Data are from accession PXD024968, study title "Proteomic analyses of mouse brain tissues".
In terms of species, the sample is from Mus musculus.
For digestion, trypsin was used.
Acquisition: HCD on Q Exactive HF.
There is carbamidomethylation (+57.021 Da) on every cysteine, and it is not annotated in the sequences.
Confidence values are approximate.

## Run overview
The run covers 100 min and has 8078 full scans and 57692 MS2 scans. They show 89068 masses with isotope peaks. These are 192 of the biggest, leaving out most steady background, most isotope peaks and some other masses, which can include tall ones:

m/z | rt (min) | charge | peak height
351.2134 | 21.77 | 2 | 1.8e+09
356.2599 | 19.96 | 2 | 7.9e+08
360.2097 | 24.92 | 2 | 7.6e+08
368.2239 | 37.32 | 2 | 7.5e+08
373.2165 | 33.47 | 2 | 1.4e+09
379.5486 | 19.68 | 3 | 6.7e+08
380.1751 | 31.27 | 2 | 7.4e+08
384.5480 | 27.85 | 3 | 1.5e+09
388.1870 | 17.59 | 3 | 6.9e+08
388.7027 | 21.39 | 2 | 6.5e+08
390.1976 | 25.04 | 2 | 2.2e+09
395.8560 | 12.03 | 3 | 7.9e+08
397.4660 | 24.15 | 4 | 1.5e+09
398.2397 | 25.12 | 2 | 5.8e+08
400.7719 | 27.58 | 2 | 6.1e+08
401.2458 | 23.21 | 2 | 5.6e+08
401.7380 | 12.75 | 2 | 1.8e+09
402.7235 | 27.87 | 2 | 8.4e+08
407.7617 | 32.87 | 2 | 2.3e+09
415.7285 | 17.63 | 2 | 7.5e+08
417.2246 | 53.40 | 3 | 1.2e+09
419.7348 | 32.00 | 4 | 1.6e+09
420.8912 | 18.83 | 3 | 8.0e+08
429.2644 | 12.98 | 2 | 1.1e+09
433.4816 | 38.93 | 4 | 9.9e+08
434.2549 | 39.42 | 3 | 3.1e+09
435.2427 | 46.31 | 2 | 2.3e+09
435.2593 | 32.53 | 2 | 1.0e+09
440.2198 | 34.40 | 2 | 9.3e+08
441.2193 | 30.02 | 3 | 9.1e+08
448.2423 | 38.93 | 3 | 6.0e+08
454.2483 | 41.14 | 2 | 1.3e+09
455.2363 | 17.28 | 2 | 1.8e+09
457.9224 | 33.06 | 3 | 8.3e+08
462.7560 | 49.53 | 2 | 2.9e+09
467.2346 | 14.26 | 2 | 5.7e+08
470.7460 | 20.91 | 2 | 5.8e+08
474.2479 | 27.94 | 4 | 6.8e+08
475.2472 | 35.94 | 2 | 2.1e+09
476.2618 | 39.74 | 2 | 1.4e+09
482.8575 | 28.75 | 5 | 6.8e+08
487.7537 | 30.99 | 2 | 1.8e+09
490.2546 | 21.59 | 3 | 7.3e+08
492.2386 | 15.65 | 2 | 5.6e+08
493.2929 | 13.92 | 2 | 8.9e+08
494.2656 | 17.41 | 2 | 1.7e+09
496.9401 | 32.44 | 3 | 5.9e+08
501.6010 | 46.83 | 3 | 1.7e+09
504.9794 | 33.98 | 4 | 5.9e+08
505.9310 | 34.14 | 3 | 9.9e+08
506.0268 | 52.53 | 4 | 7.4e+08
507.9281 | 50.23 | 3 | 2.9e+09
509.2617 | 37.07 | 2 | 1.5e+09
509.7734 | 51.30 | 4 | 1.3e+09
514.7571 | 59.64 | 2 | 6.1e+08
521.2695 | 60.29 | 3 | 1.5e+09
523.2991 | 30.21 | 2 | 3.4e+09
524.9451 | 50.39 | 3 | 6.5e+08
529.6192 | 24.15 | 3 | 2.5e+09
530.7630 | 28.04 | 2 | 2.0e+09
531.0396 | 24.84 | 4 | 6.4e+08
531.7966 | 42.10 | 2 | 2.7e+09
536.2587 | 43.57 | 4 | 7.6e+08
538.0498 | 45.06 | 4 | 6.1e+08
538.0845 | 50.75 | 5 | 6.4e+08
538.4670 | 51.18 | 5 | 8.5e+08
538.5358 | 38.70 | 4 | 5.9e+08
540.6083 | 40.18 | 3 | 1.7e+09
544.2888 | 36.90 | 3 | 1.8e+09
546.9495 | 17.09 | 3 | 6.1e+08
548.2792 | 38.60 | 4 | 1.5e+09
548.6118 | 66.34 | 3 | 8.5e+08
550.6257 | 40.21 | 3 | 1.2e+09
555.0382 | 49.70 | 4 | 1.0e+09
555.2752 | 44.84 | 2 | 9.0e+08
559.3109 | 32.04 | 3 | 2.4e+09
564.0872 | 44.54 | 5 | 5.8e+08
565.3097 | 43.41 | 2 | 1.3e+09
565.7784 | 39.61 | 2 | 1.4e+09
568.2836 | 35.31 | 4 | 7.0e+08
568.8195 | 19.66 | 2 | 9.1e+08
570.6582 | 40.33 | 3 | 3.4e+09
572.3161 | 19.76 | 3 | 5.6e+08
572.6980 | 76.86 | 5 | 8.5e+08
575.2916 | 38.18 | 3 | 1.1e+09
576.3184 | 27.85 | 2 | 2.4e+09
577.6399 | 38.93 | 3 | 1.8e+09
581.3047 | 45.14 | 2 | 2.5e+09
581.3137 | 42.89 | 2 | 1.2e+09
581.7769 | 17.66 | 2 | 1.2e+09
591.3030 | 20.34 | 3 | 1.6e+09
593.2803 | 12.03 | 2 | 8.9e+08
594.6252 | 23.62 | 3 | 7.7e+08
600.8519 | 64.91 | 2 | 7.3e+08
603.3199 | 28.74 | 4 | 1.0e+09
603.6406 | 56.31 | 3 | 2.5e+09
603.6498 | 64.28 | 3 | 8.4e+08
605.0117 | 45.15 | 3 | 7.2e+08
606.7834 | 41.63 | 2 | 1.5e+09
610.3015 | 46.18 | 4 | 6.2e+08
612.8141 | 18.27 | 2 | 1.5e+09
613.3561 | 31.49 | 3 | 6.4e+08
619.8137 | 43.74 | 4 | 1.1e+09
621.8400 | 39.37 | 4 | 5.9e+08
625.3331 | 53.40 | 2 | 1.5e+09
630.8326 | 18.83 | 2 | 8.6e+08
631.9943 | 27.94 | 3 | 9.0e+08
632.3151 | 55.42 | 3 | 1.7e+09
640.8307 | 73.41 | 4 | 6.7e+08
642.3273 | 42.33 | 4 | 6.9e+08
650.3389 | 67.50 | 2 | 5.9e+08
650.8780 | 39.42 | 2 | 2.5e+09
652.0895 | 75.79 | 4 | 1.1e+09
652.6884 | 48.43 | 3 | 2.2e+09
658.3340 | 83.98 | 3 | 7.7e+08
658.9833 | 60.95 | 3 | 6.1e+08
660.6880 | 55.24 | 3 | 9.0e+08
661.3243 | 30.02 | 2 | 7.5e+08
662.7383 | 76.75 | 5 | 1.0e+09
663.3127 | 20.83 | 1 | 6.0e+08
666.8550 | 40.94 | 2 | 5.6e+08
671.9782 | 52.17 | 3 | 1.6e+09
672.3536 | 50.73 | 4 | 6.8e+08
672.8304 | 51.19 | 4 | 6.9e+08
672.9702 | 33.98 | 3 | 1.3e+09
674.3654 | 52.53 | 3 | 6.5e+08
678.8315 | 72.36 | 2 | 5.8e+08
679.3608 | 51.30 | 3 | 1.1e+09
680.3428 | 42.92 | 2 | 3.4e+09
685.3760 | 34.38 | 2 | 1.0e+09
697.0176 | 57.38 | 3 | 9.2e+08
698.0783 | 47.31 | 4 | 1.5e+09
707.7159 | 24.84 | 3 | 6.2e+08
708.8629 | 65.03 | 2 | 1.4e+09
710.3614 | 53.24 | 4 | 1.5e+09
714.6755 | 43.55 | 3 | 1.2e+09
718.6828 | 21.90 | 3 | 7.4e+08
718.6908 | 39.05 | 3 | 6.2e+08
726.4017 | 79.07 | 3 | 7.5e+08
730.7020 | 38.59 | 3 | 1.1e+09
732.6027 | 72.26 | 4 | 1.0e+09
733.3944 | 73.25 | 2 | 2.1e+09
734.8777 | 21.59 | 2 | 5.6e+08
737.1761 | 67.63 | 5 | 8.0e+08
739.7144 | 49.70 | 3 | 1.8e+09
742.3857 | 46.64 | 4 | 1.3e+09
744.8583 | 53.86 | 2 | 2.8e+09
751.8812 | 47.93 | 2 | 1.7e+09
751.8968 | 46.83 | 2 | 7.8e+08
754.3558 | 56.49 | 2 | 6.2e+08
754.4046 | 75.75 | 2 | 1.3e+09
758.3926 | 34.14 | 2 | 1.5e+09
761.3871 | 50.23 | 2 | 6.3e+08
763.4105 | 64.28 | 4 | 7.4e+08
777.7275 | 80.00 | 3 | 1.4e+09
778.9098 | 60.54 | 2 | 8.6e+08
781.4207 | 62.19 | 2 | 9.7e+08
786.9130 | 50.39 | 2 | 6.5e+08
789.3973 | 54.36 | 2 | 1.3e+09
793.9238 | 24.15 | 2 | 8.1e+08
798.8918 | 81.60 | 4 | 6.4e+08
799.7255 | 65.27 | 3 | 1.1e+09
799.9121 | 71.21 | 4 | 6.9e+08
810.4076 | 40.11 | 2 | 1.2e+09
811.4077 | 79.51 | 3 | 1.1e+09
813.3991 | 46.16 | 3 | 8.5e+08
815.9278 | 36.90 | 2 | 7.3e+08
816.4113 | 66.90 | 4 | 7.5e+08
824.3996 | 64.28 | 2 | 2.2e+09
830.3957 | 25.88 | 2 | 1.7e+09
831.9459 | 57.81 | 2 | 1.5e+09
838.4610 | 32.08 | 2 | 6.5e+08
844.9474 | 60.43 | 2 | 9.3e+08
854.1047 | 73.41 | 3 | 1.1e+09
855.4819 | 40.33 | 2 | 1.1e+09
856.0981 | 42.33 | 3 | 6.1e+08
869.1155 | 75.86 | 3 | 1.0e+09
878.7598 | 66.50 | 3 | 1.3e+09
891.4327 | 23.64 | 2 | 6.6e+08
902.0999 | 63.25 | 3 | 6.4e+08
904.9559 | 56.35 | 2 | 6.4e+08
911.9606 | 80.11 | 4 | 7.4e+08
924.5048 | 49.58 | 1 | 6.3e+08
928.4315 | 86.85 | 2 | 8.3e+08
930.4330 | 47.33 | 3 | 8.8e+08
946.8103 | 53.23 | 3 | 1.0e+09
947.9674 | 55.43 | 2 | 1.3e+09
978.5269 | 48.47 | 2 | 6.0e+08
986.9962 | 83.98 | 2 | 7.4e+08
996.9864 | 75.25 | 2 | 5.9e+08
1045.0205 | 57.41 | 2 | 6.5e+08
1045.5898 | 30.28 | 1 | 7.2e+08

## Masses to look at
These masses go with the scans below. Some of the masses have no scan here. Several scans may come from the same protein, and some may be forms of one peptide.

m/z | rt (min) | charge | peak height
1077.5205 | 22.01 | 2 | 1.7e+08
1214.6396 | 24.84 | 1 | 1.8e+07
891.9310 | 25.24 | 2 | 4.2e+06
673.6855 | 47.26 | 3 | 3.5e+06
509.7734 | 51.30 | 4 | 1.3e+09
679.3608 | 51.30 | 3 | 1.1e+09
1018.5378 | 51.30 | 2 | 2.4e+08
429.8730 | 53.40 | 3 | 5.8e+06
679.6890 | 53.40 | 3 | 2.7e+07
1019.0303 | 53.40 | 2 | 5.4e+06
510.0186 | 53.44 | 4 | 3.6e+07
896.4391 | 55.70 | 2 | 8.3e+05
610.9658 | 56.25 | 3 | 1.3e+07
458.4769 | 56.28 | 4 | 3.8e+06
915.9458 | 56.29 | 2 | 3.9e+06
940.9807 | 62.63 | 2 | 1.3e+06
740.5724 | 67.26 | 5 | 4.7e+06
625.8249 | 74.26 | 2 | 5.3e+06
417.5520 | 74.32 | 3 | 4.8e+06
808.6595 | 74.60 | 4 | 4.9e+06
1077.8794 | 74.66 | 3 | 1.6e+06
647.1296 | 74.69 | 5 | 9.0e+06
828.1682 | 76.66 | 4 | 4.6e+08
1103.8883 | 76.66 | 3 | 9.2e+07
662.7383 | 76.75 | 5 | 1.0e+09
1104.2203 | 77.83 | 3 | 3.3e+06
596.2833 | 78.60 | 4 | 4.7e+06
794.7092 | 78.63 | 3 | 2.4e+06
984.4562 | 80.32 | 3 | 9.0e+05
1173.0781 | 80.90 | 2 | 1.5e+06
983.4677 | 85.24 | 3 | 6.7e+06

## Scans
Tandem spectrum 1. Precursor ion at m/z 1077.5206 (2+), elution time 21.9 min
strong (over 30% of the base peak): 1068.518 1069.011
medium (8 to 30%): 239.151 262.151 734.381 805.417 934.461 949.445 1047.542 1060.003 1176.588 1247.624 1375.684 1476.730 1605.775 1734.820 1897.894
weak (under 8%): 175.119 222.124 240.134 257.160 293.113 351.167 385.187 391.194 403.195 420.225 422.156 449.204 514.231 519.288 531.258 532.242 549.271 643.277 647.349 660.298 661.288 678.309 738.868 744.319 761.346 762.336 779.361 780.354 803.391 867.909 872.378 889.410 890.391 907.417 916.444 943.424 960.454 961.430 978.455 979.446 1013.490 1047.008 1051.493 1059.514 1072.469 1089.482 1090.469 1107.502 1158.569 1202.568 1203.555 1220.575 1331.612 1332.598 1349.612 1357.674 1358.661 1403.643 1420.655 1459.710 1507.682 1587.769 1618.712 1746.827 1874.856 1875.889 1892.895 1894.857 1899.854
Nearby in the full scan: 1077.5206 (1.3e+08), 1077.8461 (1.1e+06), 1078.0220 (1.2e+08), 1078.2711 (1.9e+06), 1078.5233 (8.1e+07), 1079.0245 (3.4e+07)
Match: QKYEETQAELEASQKESR
Match probability: 99%
Source protein: Myosin-4 (Myh4, Q5SX39)
Fragment ions:
175.12,y1
262.15,y2
391.19,y3
519.29,y4
647.35,y5
734.38,y6
805.42,y7
934.46,y8
1047.54,y9
1176.59,y10
1247.62,y11
1375.68,y12
1476.73,y13
738.87,y13 2+
1605.78,y14
803.39,y14 2+
1734.82,y15
867.91,y15 2+
1897.89,y16
949.45,y16 2+
1013.49,y17 2+
257.16,b2
420.23,b3
549.27,b4
678.31,b5
779.36,b6
907.42,b7
978.46,b8
1107.50,b9
1220.58,b10
1349.61,b11
1420.66,b12
1507.68,b13
1892.90,b16
916.44,y8-H2O
1158.57,y10-H2O
1357.67,y12-H2O
1358.66,y12-NH3
1459.71,y13-NH3
1587.77,y14-H2O
239.15,b2-H2O
240.13,b2-NH3
403.20,b3-NH3
531.26,b4-H2O
532.24,b4-NH3
660.30,b5-H2O
661.29,b5-NH3
761.35,b6-H2O
762.34,b6-NH3
889.41,b7-H2O
890.39,b7-NH3
961.43,b8-NH3
1089.48,b9-H2O
1090.47,b9-NH3
1202.57,b10-H2O
1203.56,b10-NH3
1331.61,b11-H2O
1332.60,b11-NH3
1403.64,b12-NH3
1618.71,b14-NH3
1746.83,b15-NH3
1068.52,parent-H2O 2+
1069.01,parent-NH3 2+
293.11,YE internal
422.16,YEE internal

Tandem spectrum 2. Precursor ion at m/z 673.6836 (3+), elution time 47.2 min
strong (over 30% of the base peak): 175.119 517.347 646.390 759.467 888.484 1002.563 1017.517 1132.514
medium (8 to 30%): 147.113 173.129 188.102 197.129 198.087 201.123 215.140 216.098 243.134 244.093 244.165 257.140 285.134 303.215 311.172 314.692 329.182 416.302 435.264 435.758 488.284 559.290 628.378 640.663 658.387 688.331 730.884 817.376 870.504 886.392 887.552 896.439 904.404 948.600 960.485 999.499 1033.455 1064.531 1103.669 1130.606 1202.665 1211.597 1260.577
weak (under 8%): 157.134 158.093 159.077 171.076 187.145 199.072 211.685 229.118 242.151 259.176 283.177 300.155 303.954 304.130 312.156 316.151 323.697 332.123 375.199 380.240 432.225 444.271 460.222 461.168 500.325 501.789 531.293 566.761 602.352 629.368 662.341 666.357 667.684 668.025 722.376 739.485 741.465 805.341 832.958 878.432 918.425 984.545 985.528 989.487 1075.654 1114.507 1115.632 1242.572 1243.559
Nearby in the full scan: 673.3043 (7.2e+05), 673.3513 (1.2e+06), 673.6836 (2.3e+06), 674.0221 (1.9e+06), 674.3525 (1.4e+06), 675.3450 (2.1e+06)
Match: VKN(-nh3)AYEESLDQLETLKR
Match probability: 70%
Source protein: Myosin-4 (Myh4, Q5SX39), if the peptide is right
Fragment ions:
175.12,y1
303.22,y2
416.30,y3
517.35,y4
259.18,y4 2+
646.39,y5
323.70,y5 2+
759.47,y6
380.24,y6 2+
444.27,y7 2+
1002.56,y8
501.79,y8 2+
1115.63,y9
1202.67,y10
666.36,y11 2+
730.88,y12 2+
896.44,y15 2+
960.49,y16 2+
640.66,y16 3+
559.29,b5
688.33,b6
817.38,b7
904.40,b8
1132.51,b10
566.76,b10 2+
1260.58,b11
158.09,y1-NH3
500.33,y4-NH3
628.38,y5-H2O
629.37,y5-NH3
314.69,y5-H2O 2+
741.47,y6-H2O
870.50,y7-NH3
435.26,y7-H2O 2+
435.76,y7-NH3 2+
984.55,y8-H2O
985.53,y8-NH3
722.38,y12-NH3 2+
886.39,b8-H2O
1114.51,b10-H2O
1242.57,b11-H2O
1243.56,b11-NH3
531.29,a5
667.68,parent-H2O 3+
173.13,SL-CO internal
187.15,TL-CO internal
197.13,TL-H2O internal
201.12,SL internal
215.14,TL internal
216.10,DQ-CO internal
229.12,LD internal
242.15,QL internal
243.13,LE internal
244.09,DQ internal
316.15,SLD internal
332.12,N(-nh3)AY internal
460.22,KN(-nh3)AY internal
461.17,N(-nh3)AYE internal

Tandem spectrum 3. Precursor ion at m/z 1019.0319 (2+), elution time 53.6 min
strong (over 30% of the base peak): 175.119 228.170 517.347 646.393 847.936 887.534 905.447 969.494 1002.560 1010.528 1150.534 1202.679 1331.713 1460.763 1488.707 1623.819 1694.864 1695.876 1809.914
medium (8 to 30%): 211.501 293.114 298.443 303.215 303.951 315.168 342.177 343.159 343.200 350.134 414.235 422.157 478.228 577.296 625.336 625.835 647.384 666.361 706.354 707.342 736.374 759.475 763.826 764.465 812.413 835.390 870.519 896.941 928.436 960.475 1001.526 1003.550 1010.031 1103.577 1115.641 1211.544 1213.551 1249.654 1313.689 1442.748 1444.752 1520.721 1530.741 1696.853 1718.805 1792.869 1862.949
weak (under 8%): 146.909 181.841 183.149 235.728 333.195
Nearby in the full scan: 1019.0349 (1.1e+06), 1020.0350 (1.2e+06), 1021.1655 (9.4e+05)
Match: VKN(deam)AYEESLDQLETLKR
Match probability: 99%
Source protein: Myosin-4 (Myh4, Q5SX39)
Fragment ions:
175.12,y1
303.22,y2
517.35,y4
646.39,y5
759.48,y6
887.53,y7
1002.56,y8
1115.64,y9
1202.68,y10
1331.71,y11
666.36,y11 2+
1460.76,y12
1623.82,y13
812.41,y13 2+
1694.86,y14
847.94,y14 2+
1809.91,y15
905.45,y15 2+
969.49,y16 2+
228.17,b2
343.20,b3
414.24,b4
577.30,b5
706.35,b6
835.39,b7
1150.53,b10
1520.72,b13
1862.95,b16
870.52,y7-NH3
1313.69,y11-H2O
1442.75,y12-H2O
1792.87,y15-NH3
896.94,y15-NH3 2+
960.48,y16-H2O 2+
1010.03,parent-H2O 2+
1010.53,parent-NH3 2+
293.11,YE internal
315.17,KN(deam)A internal
350.13,N(deam)AY internal
422.16,YEE internal
478.23,KN(deam)AY internal
1695.88,y14 iso1

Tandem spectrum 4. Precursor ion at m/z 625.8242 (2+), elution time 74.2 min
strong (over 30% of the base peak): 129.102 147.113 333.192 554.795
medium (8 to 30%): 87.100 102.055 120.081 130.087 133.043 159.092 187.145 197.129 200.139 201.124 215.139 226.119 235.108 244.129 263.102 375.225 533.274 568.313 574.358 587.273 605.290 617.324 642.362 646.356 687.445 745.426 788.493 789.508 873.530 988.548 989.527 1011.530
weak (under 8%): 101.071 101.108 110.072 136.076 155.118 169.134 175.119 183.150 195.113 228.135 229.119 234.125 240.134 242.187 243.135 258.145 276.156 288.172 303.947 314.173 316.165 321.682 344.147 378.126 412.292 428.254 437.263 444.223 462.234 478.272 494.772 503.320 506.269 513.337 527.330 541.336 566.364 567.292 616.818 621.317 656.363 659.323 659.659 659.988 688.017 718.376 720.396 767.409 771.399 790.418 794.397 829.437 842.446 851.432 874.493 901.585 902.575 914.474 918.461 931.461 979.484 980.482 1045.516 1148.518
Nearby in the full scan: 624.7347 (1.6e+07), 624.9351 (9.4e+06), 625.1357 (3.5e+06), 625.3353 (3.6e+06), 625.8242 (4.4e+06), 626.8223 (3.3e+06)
Match: N(deam)FDKVLAEWK
Match probability: 99%
Source protein: Myosin-4 (Myh4, Q5SX39) (or a close relative)
Fragment ions:
147.11,y1
333.19,y2
462.23,y3
533.27,y4
646.36,y5
745.43,y6
873.53,y7
437.26,y7 2+
988.55,y8
494.77,y8 2+
568.31,y9 2+
263.10,b2
378.13,b3
605.29,b5
718.38,b6
918.46,b8
129.10,y1-H2O
130.09,y1-NH3
316.17,y2-NH3
444.22,y3-H2O
428.25,y7-H2O 2+
587.27,b5-H2O
771.40,b7-H2O
235.11,a2
616.82,parent-H2O 2+
314.17,LAE internal
412.29,KVLA internal
101.11,Imm-K
102.06,Imm-E
120.08,Imm-F
159.09,Imm-W

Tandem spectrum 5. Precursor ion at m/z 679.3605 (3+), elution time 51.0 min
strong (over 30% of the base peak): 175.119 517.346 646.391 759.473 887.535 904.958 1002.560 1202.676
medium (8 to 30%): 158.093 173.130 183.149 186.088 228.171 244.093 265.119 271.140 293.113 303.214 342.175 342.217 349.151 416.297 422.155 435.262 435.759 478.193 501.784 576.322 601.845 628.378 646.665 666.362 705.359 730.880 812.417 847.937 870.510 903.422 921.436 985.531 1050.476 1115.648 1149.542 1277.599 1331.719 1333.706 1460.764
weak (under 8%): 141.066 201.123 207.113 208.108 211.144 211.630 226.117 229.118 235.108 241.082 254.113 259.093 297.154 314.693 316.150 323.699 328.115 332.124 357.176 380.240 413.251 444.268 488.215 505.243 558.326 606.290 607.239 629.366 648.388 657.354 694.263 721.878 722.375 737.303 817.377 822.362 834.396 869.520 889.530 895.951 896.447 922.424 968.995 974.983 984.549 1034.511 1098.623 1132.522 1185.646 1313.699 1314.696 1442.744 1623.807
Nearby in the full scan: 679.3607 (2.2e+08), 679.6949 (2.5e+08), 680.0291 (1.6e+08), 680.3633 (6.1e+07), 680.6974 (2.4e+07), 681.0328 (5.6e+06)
Against scan 3, the neutral mass is about 0.99 Da lighter. Shared peaks include scan 3's y9, y10, y11, y11 2+, y12, y13, y13 2+ and y14 2+. Shifted by that mass: that scan's b3 to 342.22, b4 to 413.25, b6 to 705.36, b7 to 834.40, b10 to 1149.54.
Match: VKNAYEESLDQLETLKR
Match probability: 99%
Source protein: Myosin-4 (Myh4, Q5SX39)
Fragment ions:
175.12,y1
303.21,y2
416.30,y3
517.35,y4
646.39,y5
323.70,y5 2+
759.47,y6
380.24,y6 2+
887.54,y7
444.27,y7 2+
1002.56,y8
501.78,y8 2+
1115.65,y9
558.33,y9 2+
1202.68,y10
601.85,y10 2+
1331.72,y11
666.36,y11 2+
1460.76,y12
730.88,y12 2+
1623.81,y13
812.42,y13 2+
847.94,y14 2+
904.96,y15 2+
969.00,y16 2+
228.17,b2
342.22,b3
413.25,b4
576.32,b5
705.36,b6
834.40,b7
921.44,b8
1034.51,b9
1149.54,b10
1277.60,b11
158.09,y1-NH3
628.38,y5-H2O
629.37,y5-NH3
314.69,y5-H2O 2+
869.52,y7-H2O
870.51,y7-NH3
435.26,y7-H2O 2+
435.76,y7-NH3 2+
984.55,y8-H2O
985.53,y8-NH3
1098.62,y9-NH3
1185.65,y10-NH3
1313.70,y11-H2O
1314.70,y11-NH3
657.35,y11-H2O 2+
1442.74,y12-H2O
721.88,y12-H2O 2+
722.38,y12-NH3 2+
895.95,y15-H2O 2+
896.45,y15-NH3 2+
211.14,b2-NH3
817.38,b7-NH3
903.42,b8-H2O
1132.52,b10-NH3
173.13,SL-CO internal
186.09,NA internal
201.12,SL internal
207.11,AY-CO internal
229.12,LD internal
235.11,AY internal
241.08,EE-H2O internal
244.09,DQ internal
259.09,EE internal
265.12,YE-CO internal
293.11,YE internal
316.15,SLD internal
349.15,NAY internal
357.18,LDQ internal
422.16,YEE internal
478.19,NAYE internal

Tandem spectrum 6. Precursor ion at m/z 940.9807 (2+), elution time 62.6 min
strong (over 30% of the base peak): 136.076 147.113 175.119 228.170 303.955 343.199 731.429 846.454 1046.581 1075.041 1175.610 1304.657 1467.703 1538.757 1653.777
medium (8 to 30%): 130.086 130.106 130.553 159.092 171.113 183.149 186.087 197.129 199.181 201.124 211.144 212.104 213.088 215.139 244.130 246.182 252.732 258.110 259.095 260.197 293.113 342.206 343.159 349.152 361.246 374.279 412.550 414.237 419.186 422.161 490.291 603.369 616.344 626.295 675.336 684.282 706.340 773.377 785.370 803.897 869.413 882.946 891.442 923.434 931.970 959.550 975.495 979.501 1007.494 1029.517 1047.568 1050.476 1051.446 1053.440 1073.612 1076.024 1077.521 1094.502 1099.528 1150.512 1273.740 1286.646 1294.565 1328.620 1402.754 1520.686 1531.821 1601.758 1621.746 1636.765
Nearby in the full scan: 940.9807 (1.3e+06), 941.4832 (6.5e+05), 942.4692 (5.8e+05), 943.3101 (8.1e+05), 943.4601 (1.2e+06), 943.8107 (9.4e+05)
Against scan 3, this peptide measures about 156.10 Da lighter. The peaks in common include scan 3's b2, b3, b4, b6 and b10. Shifted by that mass: that scan's y2 to 147.11 (y1 here), y4 to 361.25 (y3 here), y5 to 490.29 (y4 here), y6 to 603.37 (y5 here), y7 to 731.43 (y6 here).
Match: VKN(deam)AYEESLDQLETLK
Match probability: 99%
Source protein: Myosin-4 (Myh4, Q5SX39)
Fragment ions:
147.11,y1
260.20,y2
361.25,y3
490.29,y4
603.37,y5
731.43,y6
846.45,y7
959.55,y8
1046.58,y9
1175.61,y10
1304.66,y11
1467.70,y12
1538.76,y13
1653.78,y14
891.44,y15 2+
228.17,b2
343.20,b3
414.24,b4
706.34,b6
1150.51,b10
1520.69,b13
1621.75,b14
130.09,y1-NH3
1286.65,y11-H2O
1636.77,y14-NH3
882.95,y15-NH3 2+
211.14,b2-NH3
931.97,parent-H2O 2+
197.13,TL-H2O internal
201.12,SL internal
215.14,TL internal
244.13,KN(deam) internal
293.11,YE internal
136.08,Imm-Y

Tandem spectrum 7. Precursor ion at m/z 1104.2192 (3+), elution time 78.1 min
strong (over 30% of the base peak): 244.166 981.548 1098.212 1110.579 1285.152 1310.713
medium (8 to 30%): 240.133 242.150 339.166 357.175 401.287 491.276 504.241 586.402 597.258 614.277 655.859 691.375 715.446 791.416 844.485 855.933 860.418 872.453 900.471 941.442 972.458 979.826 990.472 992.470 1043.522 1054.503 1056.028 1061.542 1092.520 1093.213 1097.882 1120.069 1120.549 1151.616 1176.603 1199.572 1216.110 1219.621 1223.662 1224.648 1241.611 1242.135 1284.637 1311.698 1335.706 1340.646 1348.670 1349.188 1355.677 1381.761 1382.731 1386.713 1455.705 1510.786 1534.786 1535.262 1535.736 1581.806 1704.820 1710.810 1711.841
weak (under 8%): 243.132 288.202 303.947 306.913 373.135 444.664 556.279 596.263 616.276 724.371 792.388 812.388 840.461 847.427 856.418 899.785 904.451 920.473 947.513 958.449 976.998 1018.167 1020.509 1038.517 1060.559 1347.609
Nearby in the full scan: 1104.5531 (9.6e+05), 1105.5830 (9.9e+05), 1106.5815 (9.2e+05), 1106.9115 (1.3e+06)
Match: QIDQEKSELQASLEEAEASLEHEEGKILR with an M+1 precursor
Match probability: 90%
Source protein: Myosin-4 (Myh4, Q5SX39)
Fragment ions:
288.20,y2
401.29,y3
586.40,y5
715.45,y6
844.49,y7
981.55,y8
491.28,y8 2+
1110.58,y9
1223.66,y10
1310.71,y11
655.86,y11 2+
1381.76,y12
691.38,y12 2+
1510.79,y13
1581.81,y14
791.42,y14 2+
855.93,y15 2+
977.00,y17 2+
1020.51,y18 2+
1056.03,y19 2+
1120.07,y20 2+
1176.60,y21 2+
1284.64,y23 2+
1348.67,y24 2+
242.15,b2
357.18,b3
614.28,b5
958.45,b8
1199.57,b10
847.43,y15-NH3 2+
339.17,b3-H2O
596.26,b5-H2O
597.26,b5-NH3
724.37,b6-H2O
812.39,b7-NH3
1054.50,b9-NH3
1340.65,b12-NH3
1710.81,b15-H2O
1097.88,parent-H2O 3+
1098.21,parent-NH3 3+
243.13,EL internal
373.14,DQE internal

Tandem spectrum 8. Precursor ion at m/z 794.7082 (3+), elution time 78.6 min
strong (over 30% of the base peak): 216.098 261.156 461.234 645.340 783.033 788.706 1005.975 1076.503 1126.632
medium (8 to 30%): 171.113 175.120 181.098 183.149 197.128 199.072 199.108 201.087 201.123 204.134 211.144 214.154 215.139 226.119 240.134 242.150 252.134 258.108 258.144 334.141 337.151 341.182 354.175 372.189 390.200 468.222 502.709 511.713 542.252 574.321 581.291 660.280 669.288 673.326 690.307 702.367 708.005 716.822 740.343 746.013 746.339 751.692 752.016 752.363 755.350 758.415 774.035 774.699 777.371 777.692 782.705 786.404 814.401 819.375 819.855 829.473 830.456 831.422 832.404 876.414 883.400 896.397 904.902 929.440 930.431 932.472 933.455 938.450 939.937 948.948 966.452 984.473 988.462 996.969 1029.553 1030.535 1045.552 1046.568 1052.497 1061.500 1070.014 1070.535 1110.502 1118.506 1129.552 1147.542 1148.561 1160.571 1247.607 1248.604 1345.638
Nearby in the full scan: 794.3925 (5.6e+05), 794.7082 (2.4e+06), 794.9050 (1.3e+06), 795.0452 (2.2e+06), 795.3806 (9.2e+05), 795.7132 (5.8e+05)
Match: ENKNLQQEISDLTEQIAEGGK, carrying a calcium ion in place of two protons (+37.947 Da) at an undetermined site
Match probability: 90%
Source protein: Myosin-4 (Myh4, Q5SX39) (or a close relative)
Fragment ions:
204.13,y2
261.16,y3
390.20,y4
461.23,y5
574.32,y6
702.37,y7
831.42,y8
932.47,y9
1045.55,y10
1160.57,y11
1247.61,y12
948.95,y17 2+
1005.98,y18 2+
1070.01,y19 2+
751.69,y20 3+
372.19,b3
511.71,b8 2+
669.29,b11 2+
904.90,b15 2+
996.97,b17 2+
1061.50,b18 2+
1118.51,b20 2+
814.40,y8-NH3
755.35,y14-H2O 2+
819.38,y15-H2O 2+
819.86,y15-NH3 2+
883.40,y16-H2O 2+
939.94,y17-H2O 2+
354.18,b3-H2O
468.22,b4-H2O
502.71,b8-H2O 2+
660.28,b11-H2O 2+
716.82,b12-H2O 2+
896.40,b15-NH3 2+
988.46,b17-NH3 2+
1052.50,b18-H2O 2+
216.10,a2
788.71,parent-H2O 3+
197.13,LT-H2O internal
201.09,AE internal
201.12,IS internal
214.15,LQ-CO internal
215.14,LT internal
242.15,LQ internal
258.11,EQ internal
1248.60,y12 iso1

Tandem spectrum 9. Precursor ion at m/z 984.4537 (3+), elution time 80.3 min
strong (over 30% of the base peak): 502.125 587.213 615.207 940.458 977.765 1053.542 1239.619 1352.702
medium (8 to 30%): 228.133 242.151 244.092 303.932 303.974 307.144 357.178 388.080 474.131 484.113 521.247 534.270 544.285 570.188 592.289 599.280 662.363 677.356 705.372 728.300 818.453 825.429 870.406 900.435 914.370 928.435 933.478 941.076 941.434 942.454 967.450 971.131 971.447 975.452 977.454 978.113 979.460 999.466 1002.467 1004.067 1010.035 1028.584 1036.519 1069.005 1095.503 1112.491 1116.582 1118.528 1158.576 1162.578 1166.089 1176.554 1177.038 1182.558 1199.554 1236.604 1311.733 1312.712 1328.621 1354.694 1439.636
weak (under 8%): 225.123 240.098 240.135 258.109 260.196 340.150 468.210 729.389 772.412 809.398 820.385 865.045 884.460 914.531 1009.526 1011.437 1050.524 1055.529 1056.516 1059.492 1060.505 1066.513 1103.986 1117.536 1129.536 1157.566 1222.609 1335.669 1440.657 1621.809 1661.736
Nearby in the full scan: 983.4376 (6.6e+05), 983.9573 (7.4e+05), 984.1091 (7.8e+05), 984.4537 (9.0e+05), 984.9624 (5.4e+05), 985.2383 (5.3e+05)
Match: QIDQEKSELQASLEEAEASLEHEEGK with an aluminium ion in place of three protons (+23.958 Da); the site is not settled
Match probability: 40%
Source protein: Myosin-4 (Myh4, Q5SX39), if the peptide is right
Fragment ions:
599.28,y5
928.44,y8
999.47,y9
1199.55,y11
1328.62,y12
1157.57,y21 2+
242.15,b2
357.18,b3
1095.50,b9
1112.49,b20 2+
1177.04,b21 2+
1439.64,y13-H2O
820.39,y15-H2O 2+
225.12,b2-NH3
340.15,b3-NH3
468.21,b4-NH3
1103.99,b20-NH3 2+

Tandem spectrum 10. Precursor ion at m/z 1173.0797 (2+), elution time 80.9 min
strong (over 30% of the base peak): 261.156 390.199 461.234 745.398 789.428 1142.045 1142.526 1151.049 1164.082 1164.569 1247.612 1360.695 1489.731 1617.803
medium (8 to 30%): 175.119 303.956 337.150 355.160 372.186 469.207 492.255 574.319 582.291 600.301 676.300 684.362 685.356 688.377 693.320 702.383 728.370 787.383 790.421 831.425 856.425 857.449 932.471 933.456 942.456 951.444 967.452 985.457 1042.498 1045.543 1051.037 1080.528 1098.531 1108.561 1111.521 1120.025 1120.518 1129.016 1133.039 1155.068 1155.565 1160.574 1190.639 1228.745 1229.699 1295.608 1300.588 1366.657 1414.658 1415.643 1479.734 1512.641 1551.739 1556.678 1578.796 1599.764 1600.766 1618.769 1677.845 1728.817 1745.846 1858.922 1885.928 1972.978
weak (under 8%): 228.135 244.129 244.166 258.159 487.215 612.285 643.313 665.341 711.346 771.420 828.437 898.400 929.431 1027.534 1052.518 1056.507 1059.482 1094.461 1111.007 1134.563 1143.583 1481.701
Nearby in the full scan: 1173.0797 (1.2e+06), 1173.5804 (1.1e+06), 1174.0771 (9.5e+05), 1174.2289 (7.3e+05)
Compared with scan 8, the neutral mass is about 36.96 Da lighter. Shared peaks include that scan's y5, y6, y7, y8, y9, y10, y11 and y12.
Match: EN(deam)KNLQQEISDLTEQIAEGGK
Match probability: 95%
Source protein: Myosin-4 (Myh4, Q5SX39) (or a close relative)
Fragment ions:
261.16,y3
390.20,y4
461.23,y5
574.32,y6
702.38,y7
831.43,y8
932.47,y9
1045.54,y10
1160.57,y11
1247.61,y12
1360.70,y13
1489.73,y14
1617.80,y15
1745.85,y16
1858.92,y17
1972.98,y18
1051.04,y19 2+
1108.56,y20 2+
487.22,b4
600.30,b5
728.37,b6
856.43,b7
985.46,b8
1098.53,b9
1300.59,b11
244.13,y3-NH3
372.19,y4-H2O
684.36,y7-H2O
685.36,y7-NH3
1027.53,y10-H2O
1599.76,y15-H2O
1600.77,y15-NH3
1728.82,y16-NH3
355.16,b3-H2O
469.21,b4-H2O
582.29,b5-H2O
967.45,b8-H2O
1080.53,b9-H2O
1164.08,parent-H2O 2+
1164.57,parent-NH3 2+
228.14,NL internal

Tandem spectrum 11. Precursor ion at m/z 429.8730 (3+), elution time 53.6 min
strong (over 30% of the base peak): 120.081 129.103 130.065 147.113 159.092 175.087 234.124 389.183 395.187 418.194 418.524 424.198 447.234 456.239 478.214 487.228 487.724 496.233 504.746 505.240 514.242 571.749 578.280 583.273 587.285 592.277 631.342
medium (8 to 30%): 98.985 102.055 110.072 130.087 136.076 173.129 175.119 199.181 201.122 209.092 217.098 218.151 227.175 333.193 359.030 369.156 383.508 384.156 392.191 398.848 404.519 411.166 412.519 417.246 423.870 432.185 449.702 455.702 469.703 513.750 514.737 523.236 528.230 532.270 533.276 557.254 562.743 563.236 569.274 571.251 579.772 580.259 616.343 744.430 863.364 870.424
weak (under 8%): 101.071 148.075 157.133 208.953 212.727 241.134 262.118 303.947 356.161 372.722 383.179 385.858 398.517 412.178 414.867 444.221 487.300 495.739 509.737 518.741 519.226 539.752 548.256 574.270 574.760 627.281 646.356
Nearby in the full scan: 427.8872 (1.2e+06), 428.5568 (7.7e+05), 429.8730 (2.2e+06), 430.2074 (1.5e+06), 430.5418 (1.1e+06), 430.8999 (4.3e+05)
Match: no confident match

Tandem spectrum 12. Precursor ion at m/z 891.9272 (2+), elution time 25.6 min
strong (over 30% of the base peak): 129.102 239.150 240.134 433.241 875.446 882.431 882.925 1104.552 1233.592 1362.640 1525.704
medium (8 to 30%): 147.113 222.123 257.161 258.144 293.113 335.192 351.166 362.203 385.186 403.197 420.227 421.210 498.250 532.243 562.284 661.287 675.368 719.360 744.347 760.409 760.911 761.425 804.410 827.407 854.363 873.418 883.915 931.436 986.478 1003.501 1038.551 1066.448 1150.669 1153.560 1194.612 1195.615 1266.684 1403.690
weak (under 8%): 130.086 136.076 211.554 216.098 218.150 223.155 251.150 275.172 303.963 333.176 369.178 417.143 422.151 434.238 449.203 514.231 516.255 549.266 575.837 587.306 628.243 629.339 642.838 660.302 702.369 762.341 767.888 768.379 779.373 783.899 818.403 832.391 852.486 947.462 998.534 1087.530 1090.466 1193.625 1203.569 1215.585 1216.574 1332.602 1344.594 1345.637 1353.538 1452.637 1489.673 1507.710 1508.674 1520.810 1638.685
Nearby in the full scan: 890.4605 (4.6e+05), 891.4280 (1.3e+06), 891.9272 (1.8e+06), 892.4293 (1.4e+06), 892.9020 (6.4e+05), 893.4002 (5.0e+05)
Match: QKYEETQAELEASQK with an M+1 precursor
Match probability: 90%
Source protein: Myosin-4 (Myh4, Q5SX39)
Fragment ions:
147.11,y1
275.17,y2
362.20,y3
433.24,y4
562.28,y5
675.37,y6
804.41,y7
875.45,y8
1003.50,y9
1104.55,y10
1233.59,y11
1362.64,y12
1525.70,y13
827.41,y14 2+
257.16,b2
420.23,b3
549.27,b4
129.10,y1-H2O
130.09,y1-NH3
258.14,y2-NH3
986.48,y9-NH3
1087.53,y10-NH3
1215.59,y11-H2O
1216.57,y11-NH3
1508.67,y13-NH3
818.40,y14-H2O 2+
239.15,b2-H2O
240.13,b2-NH3
403.20,b3-NH3
532.24,b4-NH3
660.30,b5-H2O
661.29,b5-NH3
1090.47,b9-NH3
1332.60,b11-NH3
1489.67,b13-H2O
882.43,parent-H2O 2+
882.93,parent-NH3 2+
216.10,SQ internal
293.11,YE internal
421.21,KYE internal
136.08,Imm-Y

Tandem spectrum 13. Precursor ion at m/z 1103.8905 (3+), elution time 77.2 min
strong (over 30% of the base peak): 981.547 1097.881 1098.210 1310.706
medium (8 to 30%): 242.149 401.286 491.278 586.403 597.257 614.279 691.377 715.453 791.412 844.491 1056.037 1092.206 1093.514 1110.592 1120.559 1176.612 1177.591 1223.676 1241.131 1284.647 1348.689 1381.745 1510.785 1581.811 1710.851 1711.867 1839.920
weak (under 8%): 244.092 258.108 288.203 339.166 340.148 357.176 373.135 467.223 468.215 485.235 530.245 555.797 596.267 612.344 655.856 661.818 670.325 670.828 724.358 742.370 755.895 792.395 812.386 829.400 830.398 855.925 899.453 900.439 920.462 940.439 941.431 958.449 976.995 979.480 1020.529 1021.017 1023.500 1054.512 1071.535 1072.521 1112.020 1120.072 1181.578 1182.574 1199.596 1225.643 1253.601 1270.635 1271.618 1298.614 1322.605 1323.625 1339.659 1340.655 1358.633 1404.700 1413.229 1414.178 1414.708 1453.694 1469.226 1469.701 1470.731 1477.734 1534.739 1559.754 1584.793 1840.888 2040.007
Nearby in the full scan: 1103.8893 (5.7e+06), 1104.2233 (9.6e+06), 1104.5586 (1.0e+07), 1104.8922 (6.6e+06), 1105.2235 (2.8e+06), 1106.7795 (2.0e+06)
Match: QIDQEKSELQASLEEAEASLEHEEGKILR
Match probability: 99%
Source protein: Myosin-4 (Myh4, Q5SX39)
Fragment ions:
288.20,y2
401.29,y3
586.40,y5
715.45,y6
844.49,y7
981.55,y8
491.28,y8 2+
1110.59,y9
555.80,y9 2+
1223.68,y10
612.34,y10 2+
1310.71,y11
655.86,y11 2+
1381.75,y12
691.38,y12 2+
1510.79,y13
755.90,y13 2+
1581.81,y14
791.41,y14 2+
1710.85,y15
855.93,y15 2+
1839.92,y16
920.46,y16 2+
977.00,y17 2+
2040.01,y18
1020.53,y18 2+
1056.04,y19 2+
1120.07,y20 2+
1176.61,y21 2+
1241.13,y22 2+
1284.65,y23 2+
1348.69,y24 2+
1413.23,y25 2+
1534.74,y27 2+
1023.50,y27 3+
242.15,b2
357.18,b3
485.24,b4
614.28,b5
742.37,b6
829.40,b7
958.45,b8
1071.54,b9
1199.60,b10
1270.64,b11
1470.73,b13
900.44,b16 2+
1404.70,y25-NH3 2+
339.17,b3-H2O
340.15,b3-NH3
467.22,b4-H2O
468.22,b4-NH3
596.27,b5-H2O
597.26,b5-NH3
724.36,b6-H2O
812.39,b7-NH3
940.44,b8-H2O
941.43,b8-NH3
1054.51,b9-NH3
1181.58,b10-H2O
1182.57,b10-NH3
1253.60,b11-NH3
1339.66,b12-H2O
1340.66,b12-NH3
670.33,b12-H2O 2+
670.83,b12-NH3 2+
1453.69,b13-NH3
1559.75,b28-NH3 2+
1097.88,parent-H2O 3+
1098.21,parent-NH3 3+
244.09,DQ internal
258.11,QE internal
373.14,DQE internal
1711.87,y15 iso1

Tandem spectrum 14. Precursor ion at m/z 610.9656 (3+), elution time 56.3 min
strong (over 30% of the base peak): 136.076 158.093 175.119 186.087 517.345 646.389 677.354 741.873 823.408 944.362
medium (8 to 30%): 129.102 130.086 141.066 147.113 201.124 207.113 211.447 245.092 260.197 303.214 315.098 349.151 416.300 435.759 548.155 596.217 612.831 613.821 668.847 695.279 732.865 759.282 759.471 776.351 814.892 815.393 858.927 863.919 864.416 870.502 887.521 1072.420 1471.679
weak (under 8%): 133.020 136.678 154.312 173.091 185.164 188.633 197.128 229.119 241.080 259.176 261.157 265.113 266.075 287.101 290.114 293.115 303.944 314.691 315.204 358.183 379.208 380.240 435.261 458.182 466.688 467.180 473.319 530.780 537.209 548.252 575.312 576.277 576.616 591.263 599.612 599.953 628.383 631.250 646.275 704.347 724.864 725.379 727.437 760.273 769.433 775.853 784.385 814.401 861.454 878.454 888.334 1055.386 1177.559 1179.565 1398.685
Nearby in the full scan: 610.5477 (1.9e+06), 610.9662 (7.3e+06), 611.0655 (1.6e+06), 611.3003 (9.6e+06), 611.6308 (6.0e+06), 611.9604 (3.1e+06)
Compared with scan 5, this peptide measures about 205.18 Da lighter. Shared peaks include that scan's y1, y2, y3, y4, y5, y6, y6 2+ and y7. Shifted by that mass: scan 5's b10 to 944.36 (b8 here), b11 to 1072.42 (b9 here).
Match: NAYEESLDQLETLKR with a sodium ion in place of a proton (+21.982 Da); the site is not settled
Match probability: 90%
Source protein: Myosin-4 (Myh4, Q5SX39) (or a close relative)
Fragment ions:
175.12,y1
303.21,y2
416.30,y3
517.35,y4
259.18,y4 2+
646.39,y5
759.47,y6
380.24,y6 2+
887.52,y7
612.83,y10 2+
677.35,y11 2+
741.87,y12 2+
823.41,y13 2+
858.93,y14 2+
186.09,b2
349.15,b3
944.36,b8
1072.42,b9
628.38,y5-H2O
314.69,y5-H2O 2+
870.50,y7-NH3
435.26,y7-H2O 2+
435.76,y7-NH3 2+
668.85,y11-NH3 2+
732.87,y12-H2O 2+
814.40,y13-H2O 2+
814.89,y13-NH3 2+
1055.39,b9-NH3
158.09,a2
201.12,SL internal
266.08,D(na)Q internal
293.12,YE internal
136.08,Imm-Y
815.39,y13-NH3 2+ iso1

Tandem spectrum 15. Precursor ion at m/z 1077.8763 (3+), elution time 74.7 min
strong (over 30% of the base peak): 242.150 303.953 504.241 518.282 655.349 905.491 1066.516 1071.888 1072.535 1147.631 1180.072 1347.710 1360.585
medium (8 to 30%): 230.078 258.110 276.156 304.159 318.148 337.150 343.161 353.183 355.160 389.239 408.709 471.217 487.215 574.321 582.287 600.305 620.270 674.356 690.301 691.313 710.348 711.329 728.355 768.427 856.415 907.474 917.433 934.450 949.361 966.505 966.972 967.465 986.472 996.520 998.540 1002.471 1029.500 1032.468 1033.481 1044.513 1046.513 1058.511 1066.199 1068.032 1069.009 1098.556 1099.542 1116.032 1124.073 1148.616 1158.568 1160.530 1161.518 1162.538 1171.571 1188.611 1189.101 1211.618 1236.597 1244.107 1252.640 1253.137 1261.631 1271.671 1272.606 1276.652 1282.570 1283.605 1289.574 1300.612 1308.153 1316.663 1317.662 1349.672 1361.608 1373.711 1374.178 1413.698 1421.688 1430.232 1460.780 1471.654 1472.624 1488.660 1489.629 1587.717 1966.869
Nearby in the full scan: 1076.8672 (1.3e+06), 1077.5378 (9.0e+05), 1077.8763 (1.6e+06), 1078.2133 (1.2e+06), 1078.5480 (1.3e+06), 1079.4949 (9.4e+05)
Compared with scan 10, the neutral mass is about 886.46 Da heavier. Recurring here: that scan's b4, b5, b6, b7, b9 and b11. Moved by the same mass: scan 10's y3 to 1147.63 (y10 here), y4 to 1276.65 (y11 here), y5 to 1347.71 (y12 here), y6 to 1460.78 (y13 here).
Match: EN(deam)KNLQQEISDLTEQIAEGGKHIHELEK
Match probability: 95%
Source protein: Myosin-4 (Myh4, Q5SX39) (or a close relative)
Fragment ions:
276.16,y2
389.24,y3
518.28,y4
655.35,y5
768.43,y6
905.49,y7
1147.63,y10
574.32,y10 2+
1276.65,y11
1347.71,y12
674.36,y12 2+
1460.78,y13
966.51,y17 2+
1124.07,y20 2+
1188.61,y21 2+
1252.64,y22 2+
1316.66,y23 2+
1430.23,y25 2+
996.52,y26 3+
487.22,b4
600.31,b5
728.36,b6
856.42,b7
1098.56,b9
1300.61,b11
1413.70,b12
1180.07,y21-NH3 2+
1244.11,y22-NH3 2+
1308.15,y23-NH3 2+
1421.69,y25-NH3 2+
355.16,b3-H2O
582.29,b5-H2O
710.35,b6-H2O
711.33,b6-NH3
967.47,b8-H2O
1282.57,b11-H2O
934.45,b16-NH3 2+
1272.61,a11
1071.89,parent-H2O 3+
242.15,LQ internal
258.11,QE internal
1253.14,y22 2+ iso1

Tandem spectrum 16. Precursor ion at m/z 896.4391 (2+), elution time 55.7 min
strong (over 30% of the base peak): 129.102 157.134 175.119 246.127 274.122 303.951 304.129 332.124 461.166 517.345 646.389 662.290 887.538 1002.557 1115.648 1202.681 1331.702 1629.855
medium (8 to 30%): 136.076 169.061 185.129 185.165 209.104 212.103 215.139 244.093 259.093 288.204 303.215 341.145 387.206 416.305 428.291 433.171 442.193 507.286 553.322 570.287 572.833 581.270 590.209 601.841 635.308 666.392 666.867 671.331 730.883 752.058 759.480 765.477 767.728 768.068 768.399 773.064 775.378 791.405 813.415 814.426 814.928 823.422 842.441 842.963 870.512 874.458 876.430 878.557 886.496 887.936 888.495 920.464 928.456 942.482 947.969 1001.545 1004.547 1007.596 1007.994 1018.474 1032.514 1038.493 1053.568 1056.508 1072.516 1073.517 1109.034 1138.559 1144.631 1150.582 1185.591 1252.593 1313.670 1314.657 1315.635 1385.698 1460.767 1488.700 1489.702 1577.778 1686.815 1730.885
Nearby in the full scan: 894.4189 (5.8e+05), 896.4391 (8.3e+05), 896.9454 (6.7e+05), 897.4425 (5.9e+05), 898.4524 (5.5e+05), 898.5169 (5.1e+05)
Relative to scan 14, the neutral mass is about 39.01 Da lighter. The peaks in common include scan 14's y1, y2, y3, y4, y5, y6 and y7.
Match: N(-nh3)AYEESLDQLETLKR
Match probability: 75%
Source protein: Myosin-4 (Myh4, Q5SX39) (or a close relative), if the peptide is right
Fragment ions:
175.12,y1
303.22,y2
416.31,y3
517.35,y4
646.39,y5
759.48,y6
887.54,y7
1002.56,y8
1115.65,y9
1202.68,y10
601.84,y10 2+
1331.70,y11
1460.77,y12
730.88,y12 2+
169.06,b2
332.12,b3
461.17,b4
590.21,b5
870.51,y7-NH3
304.13,a3
433.17,a4
887.94,parent-NH3 2+
136.08,Imm-Y

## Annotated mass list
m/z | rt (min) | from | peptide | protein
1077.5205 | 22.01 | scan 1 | QKYEETQAELEASQKESR | Myh4
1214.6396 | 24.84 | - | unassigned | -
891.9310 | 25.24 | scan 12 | QKYEETQAELEASQK with an M+1 precursor | Myh4
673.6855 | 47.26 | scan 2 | VKN(-nh3)AYEESLDQLETLKR (uncertain) | Myh4, if the peptide is right
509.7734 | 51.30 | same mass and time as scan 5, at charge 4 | VKNAYEESLDQLETLKR | Myh4
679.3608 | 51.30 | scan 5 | VKNAYEESLDQLETLKR | Myh4
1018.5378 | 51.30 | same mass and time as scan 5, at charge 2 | VKNAYEESLDQLETLKR | Myh4
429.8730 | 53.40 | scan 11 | unassigned | -
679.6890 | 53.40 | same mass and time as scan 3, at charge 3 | VKN(deam)AYEESLDQLETLKR | Myh4
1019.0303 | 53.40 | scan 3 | VKN(deam)AYEESLDQLETLKR | Myh4
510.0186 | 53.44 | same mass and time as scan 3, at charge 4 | VKN(deam)AYEESLDQLETLKR | Myh4
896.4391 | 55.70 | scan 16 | N(-nh3)AYEESLDQLETLKR (uncertain) | Myh4 (or a close relative), if the peptide is right
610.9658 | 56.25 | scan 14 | NAYEESLDQLETLKR with a sodium ion in place of a proton (+21.982 Da); the site is not settled | Myh4 (or a close relative)
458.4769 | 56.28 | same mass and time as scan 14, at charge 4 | NAYEESLDQLETLKR and a sodium ion in place of a proton (+21.982 Da), position not fixed by the fragments | Myh4 (or a close relative)
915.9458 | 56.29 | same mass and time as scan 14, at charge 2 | NAYEESLDQLETLKR + a sodium ion in place of a proton (+21.982 Da) (site open) | Myh4 (or a close relative)
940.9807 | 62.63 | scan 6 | VKN(deam)AYEESLDQLETLK | Myh4
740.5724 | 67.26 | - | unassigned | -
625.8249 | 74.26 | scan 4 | N(deam)FDKVLAEWK | Myh4 (or a close relative)
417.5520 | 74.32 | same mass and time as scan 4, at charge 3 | N(deam)FDKVLAEWK | Myh4 (or a close relative)
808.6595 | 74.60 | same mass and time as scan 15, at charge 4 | EN(deam)KNLQQEISDLTEQIAEGGKHIHELEK | Myh4 (or a close relative)
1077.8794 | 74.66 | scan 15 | EN(deam)KNLQQEISDLTEQIAEGGKHIHELEK | Myh4 (or a close relative)
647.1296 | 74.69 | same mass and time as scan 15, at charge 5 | EN(deam)KNLQQEISDLTEQIAEGGKHIHELEK | Myh4 (or a close relative)
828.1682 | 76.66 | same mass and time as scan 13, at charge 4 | QIDQEKSELQASLEEAEASLEHEEGKILR | Myh4
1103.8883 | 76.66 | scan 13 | QIDQEKSELQASLEEAEASLEHEEGKILR | Myh4
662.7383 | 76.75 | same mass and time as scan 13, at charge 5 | QIDQEKSELQASLEEAEASLEHEEGKILR | Myh4
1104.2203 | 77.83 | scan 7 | QIDQEKSELQASLEEAEASLEHEEGKILR with an M+1 precursor | Myh4
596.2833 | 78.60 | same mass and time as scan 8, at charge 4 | ENKNLQQEISDLTEQIAEGGK with a calcium ion in place of two protons (+37.947 Da) (unlocalised) | Myh4 (or a close relative)
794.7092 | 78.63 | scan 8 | ENKNLQQEISDLTEQIAEGGK with a calcium ion in place of two protons (+37.947 Da); the site is not settled | Myh4 (or a close relative)
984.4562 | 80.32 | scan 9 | QIDQEKSELQASLEEAEASLEHEEGK, carrying an aluminium ion in place of three protons (+23.958 Da) at an undetermined site (only a guess) | Myh4, if the peptide is right
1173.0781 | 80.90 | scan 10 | EN(deam)KNLQQEISDLTEQIAEGGK | Myh4 (or a close relative)
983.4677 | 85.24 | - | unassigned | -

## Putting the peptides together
- Scans 1, 3, 4, 5, 6, 7, 8, 10, 12, 13, 14 and 15: 9 peptides of Myosin-4 (Myh4, Q5SX39). These scans cover residues 1452-1479, 1488-1532 and 1536-1564 of its 1939 residues. 4 of the peptides could also come from a close relative. Scans 2, 9 and 16 may belong here too.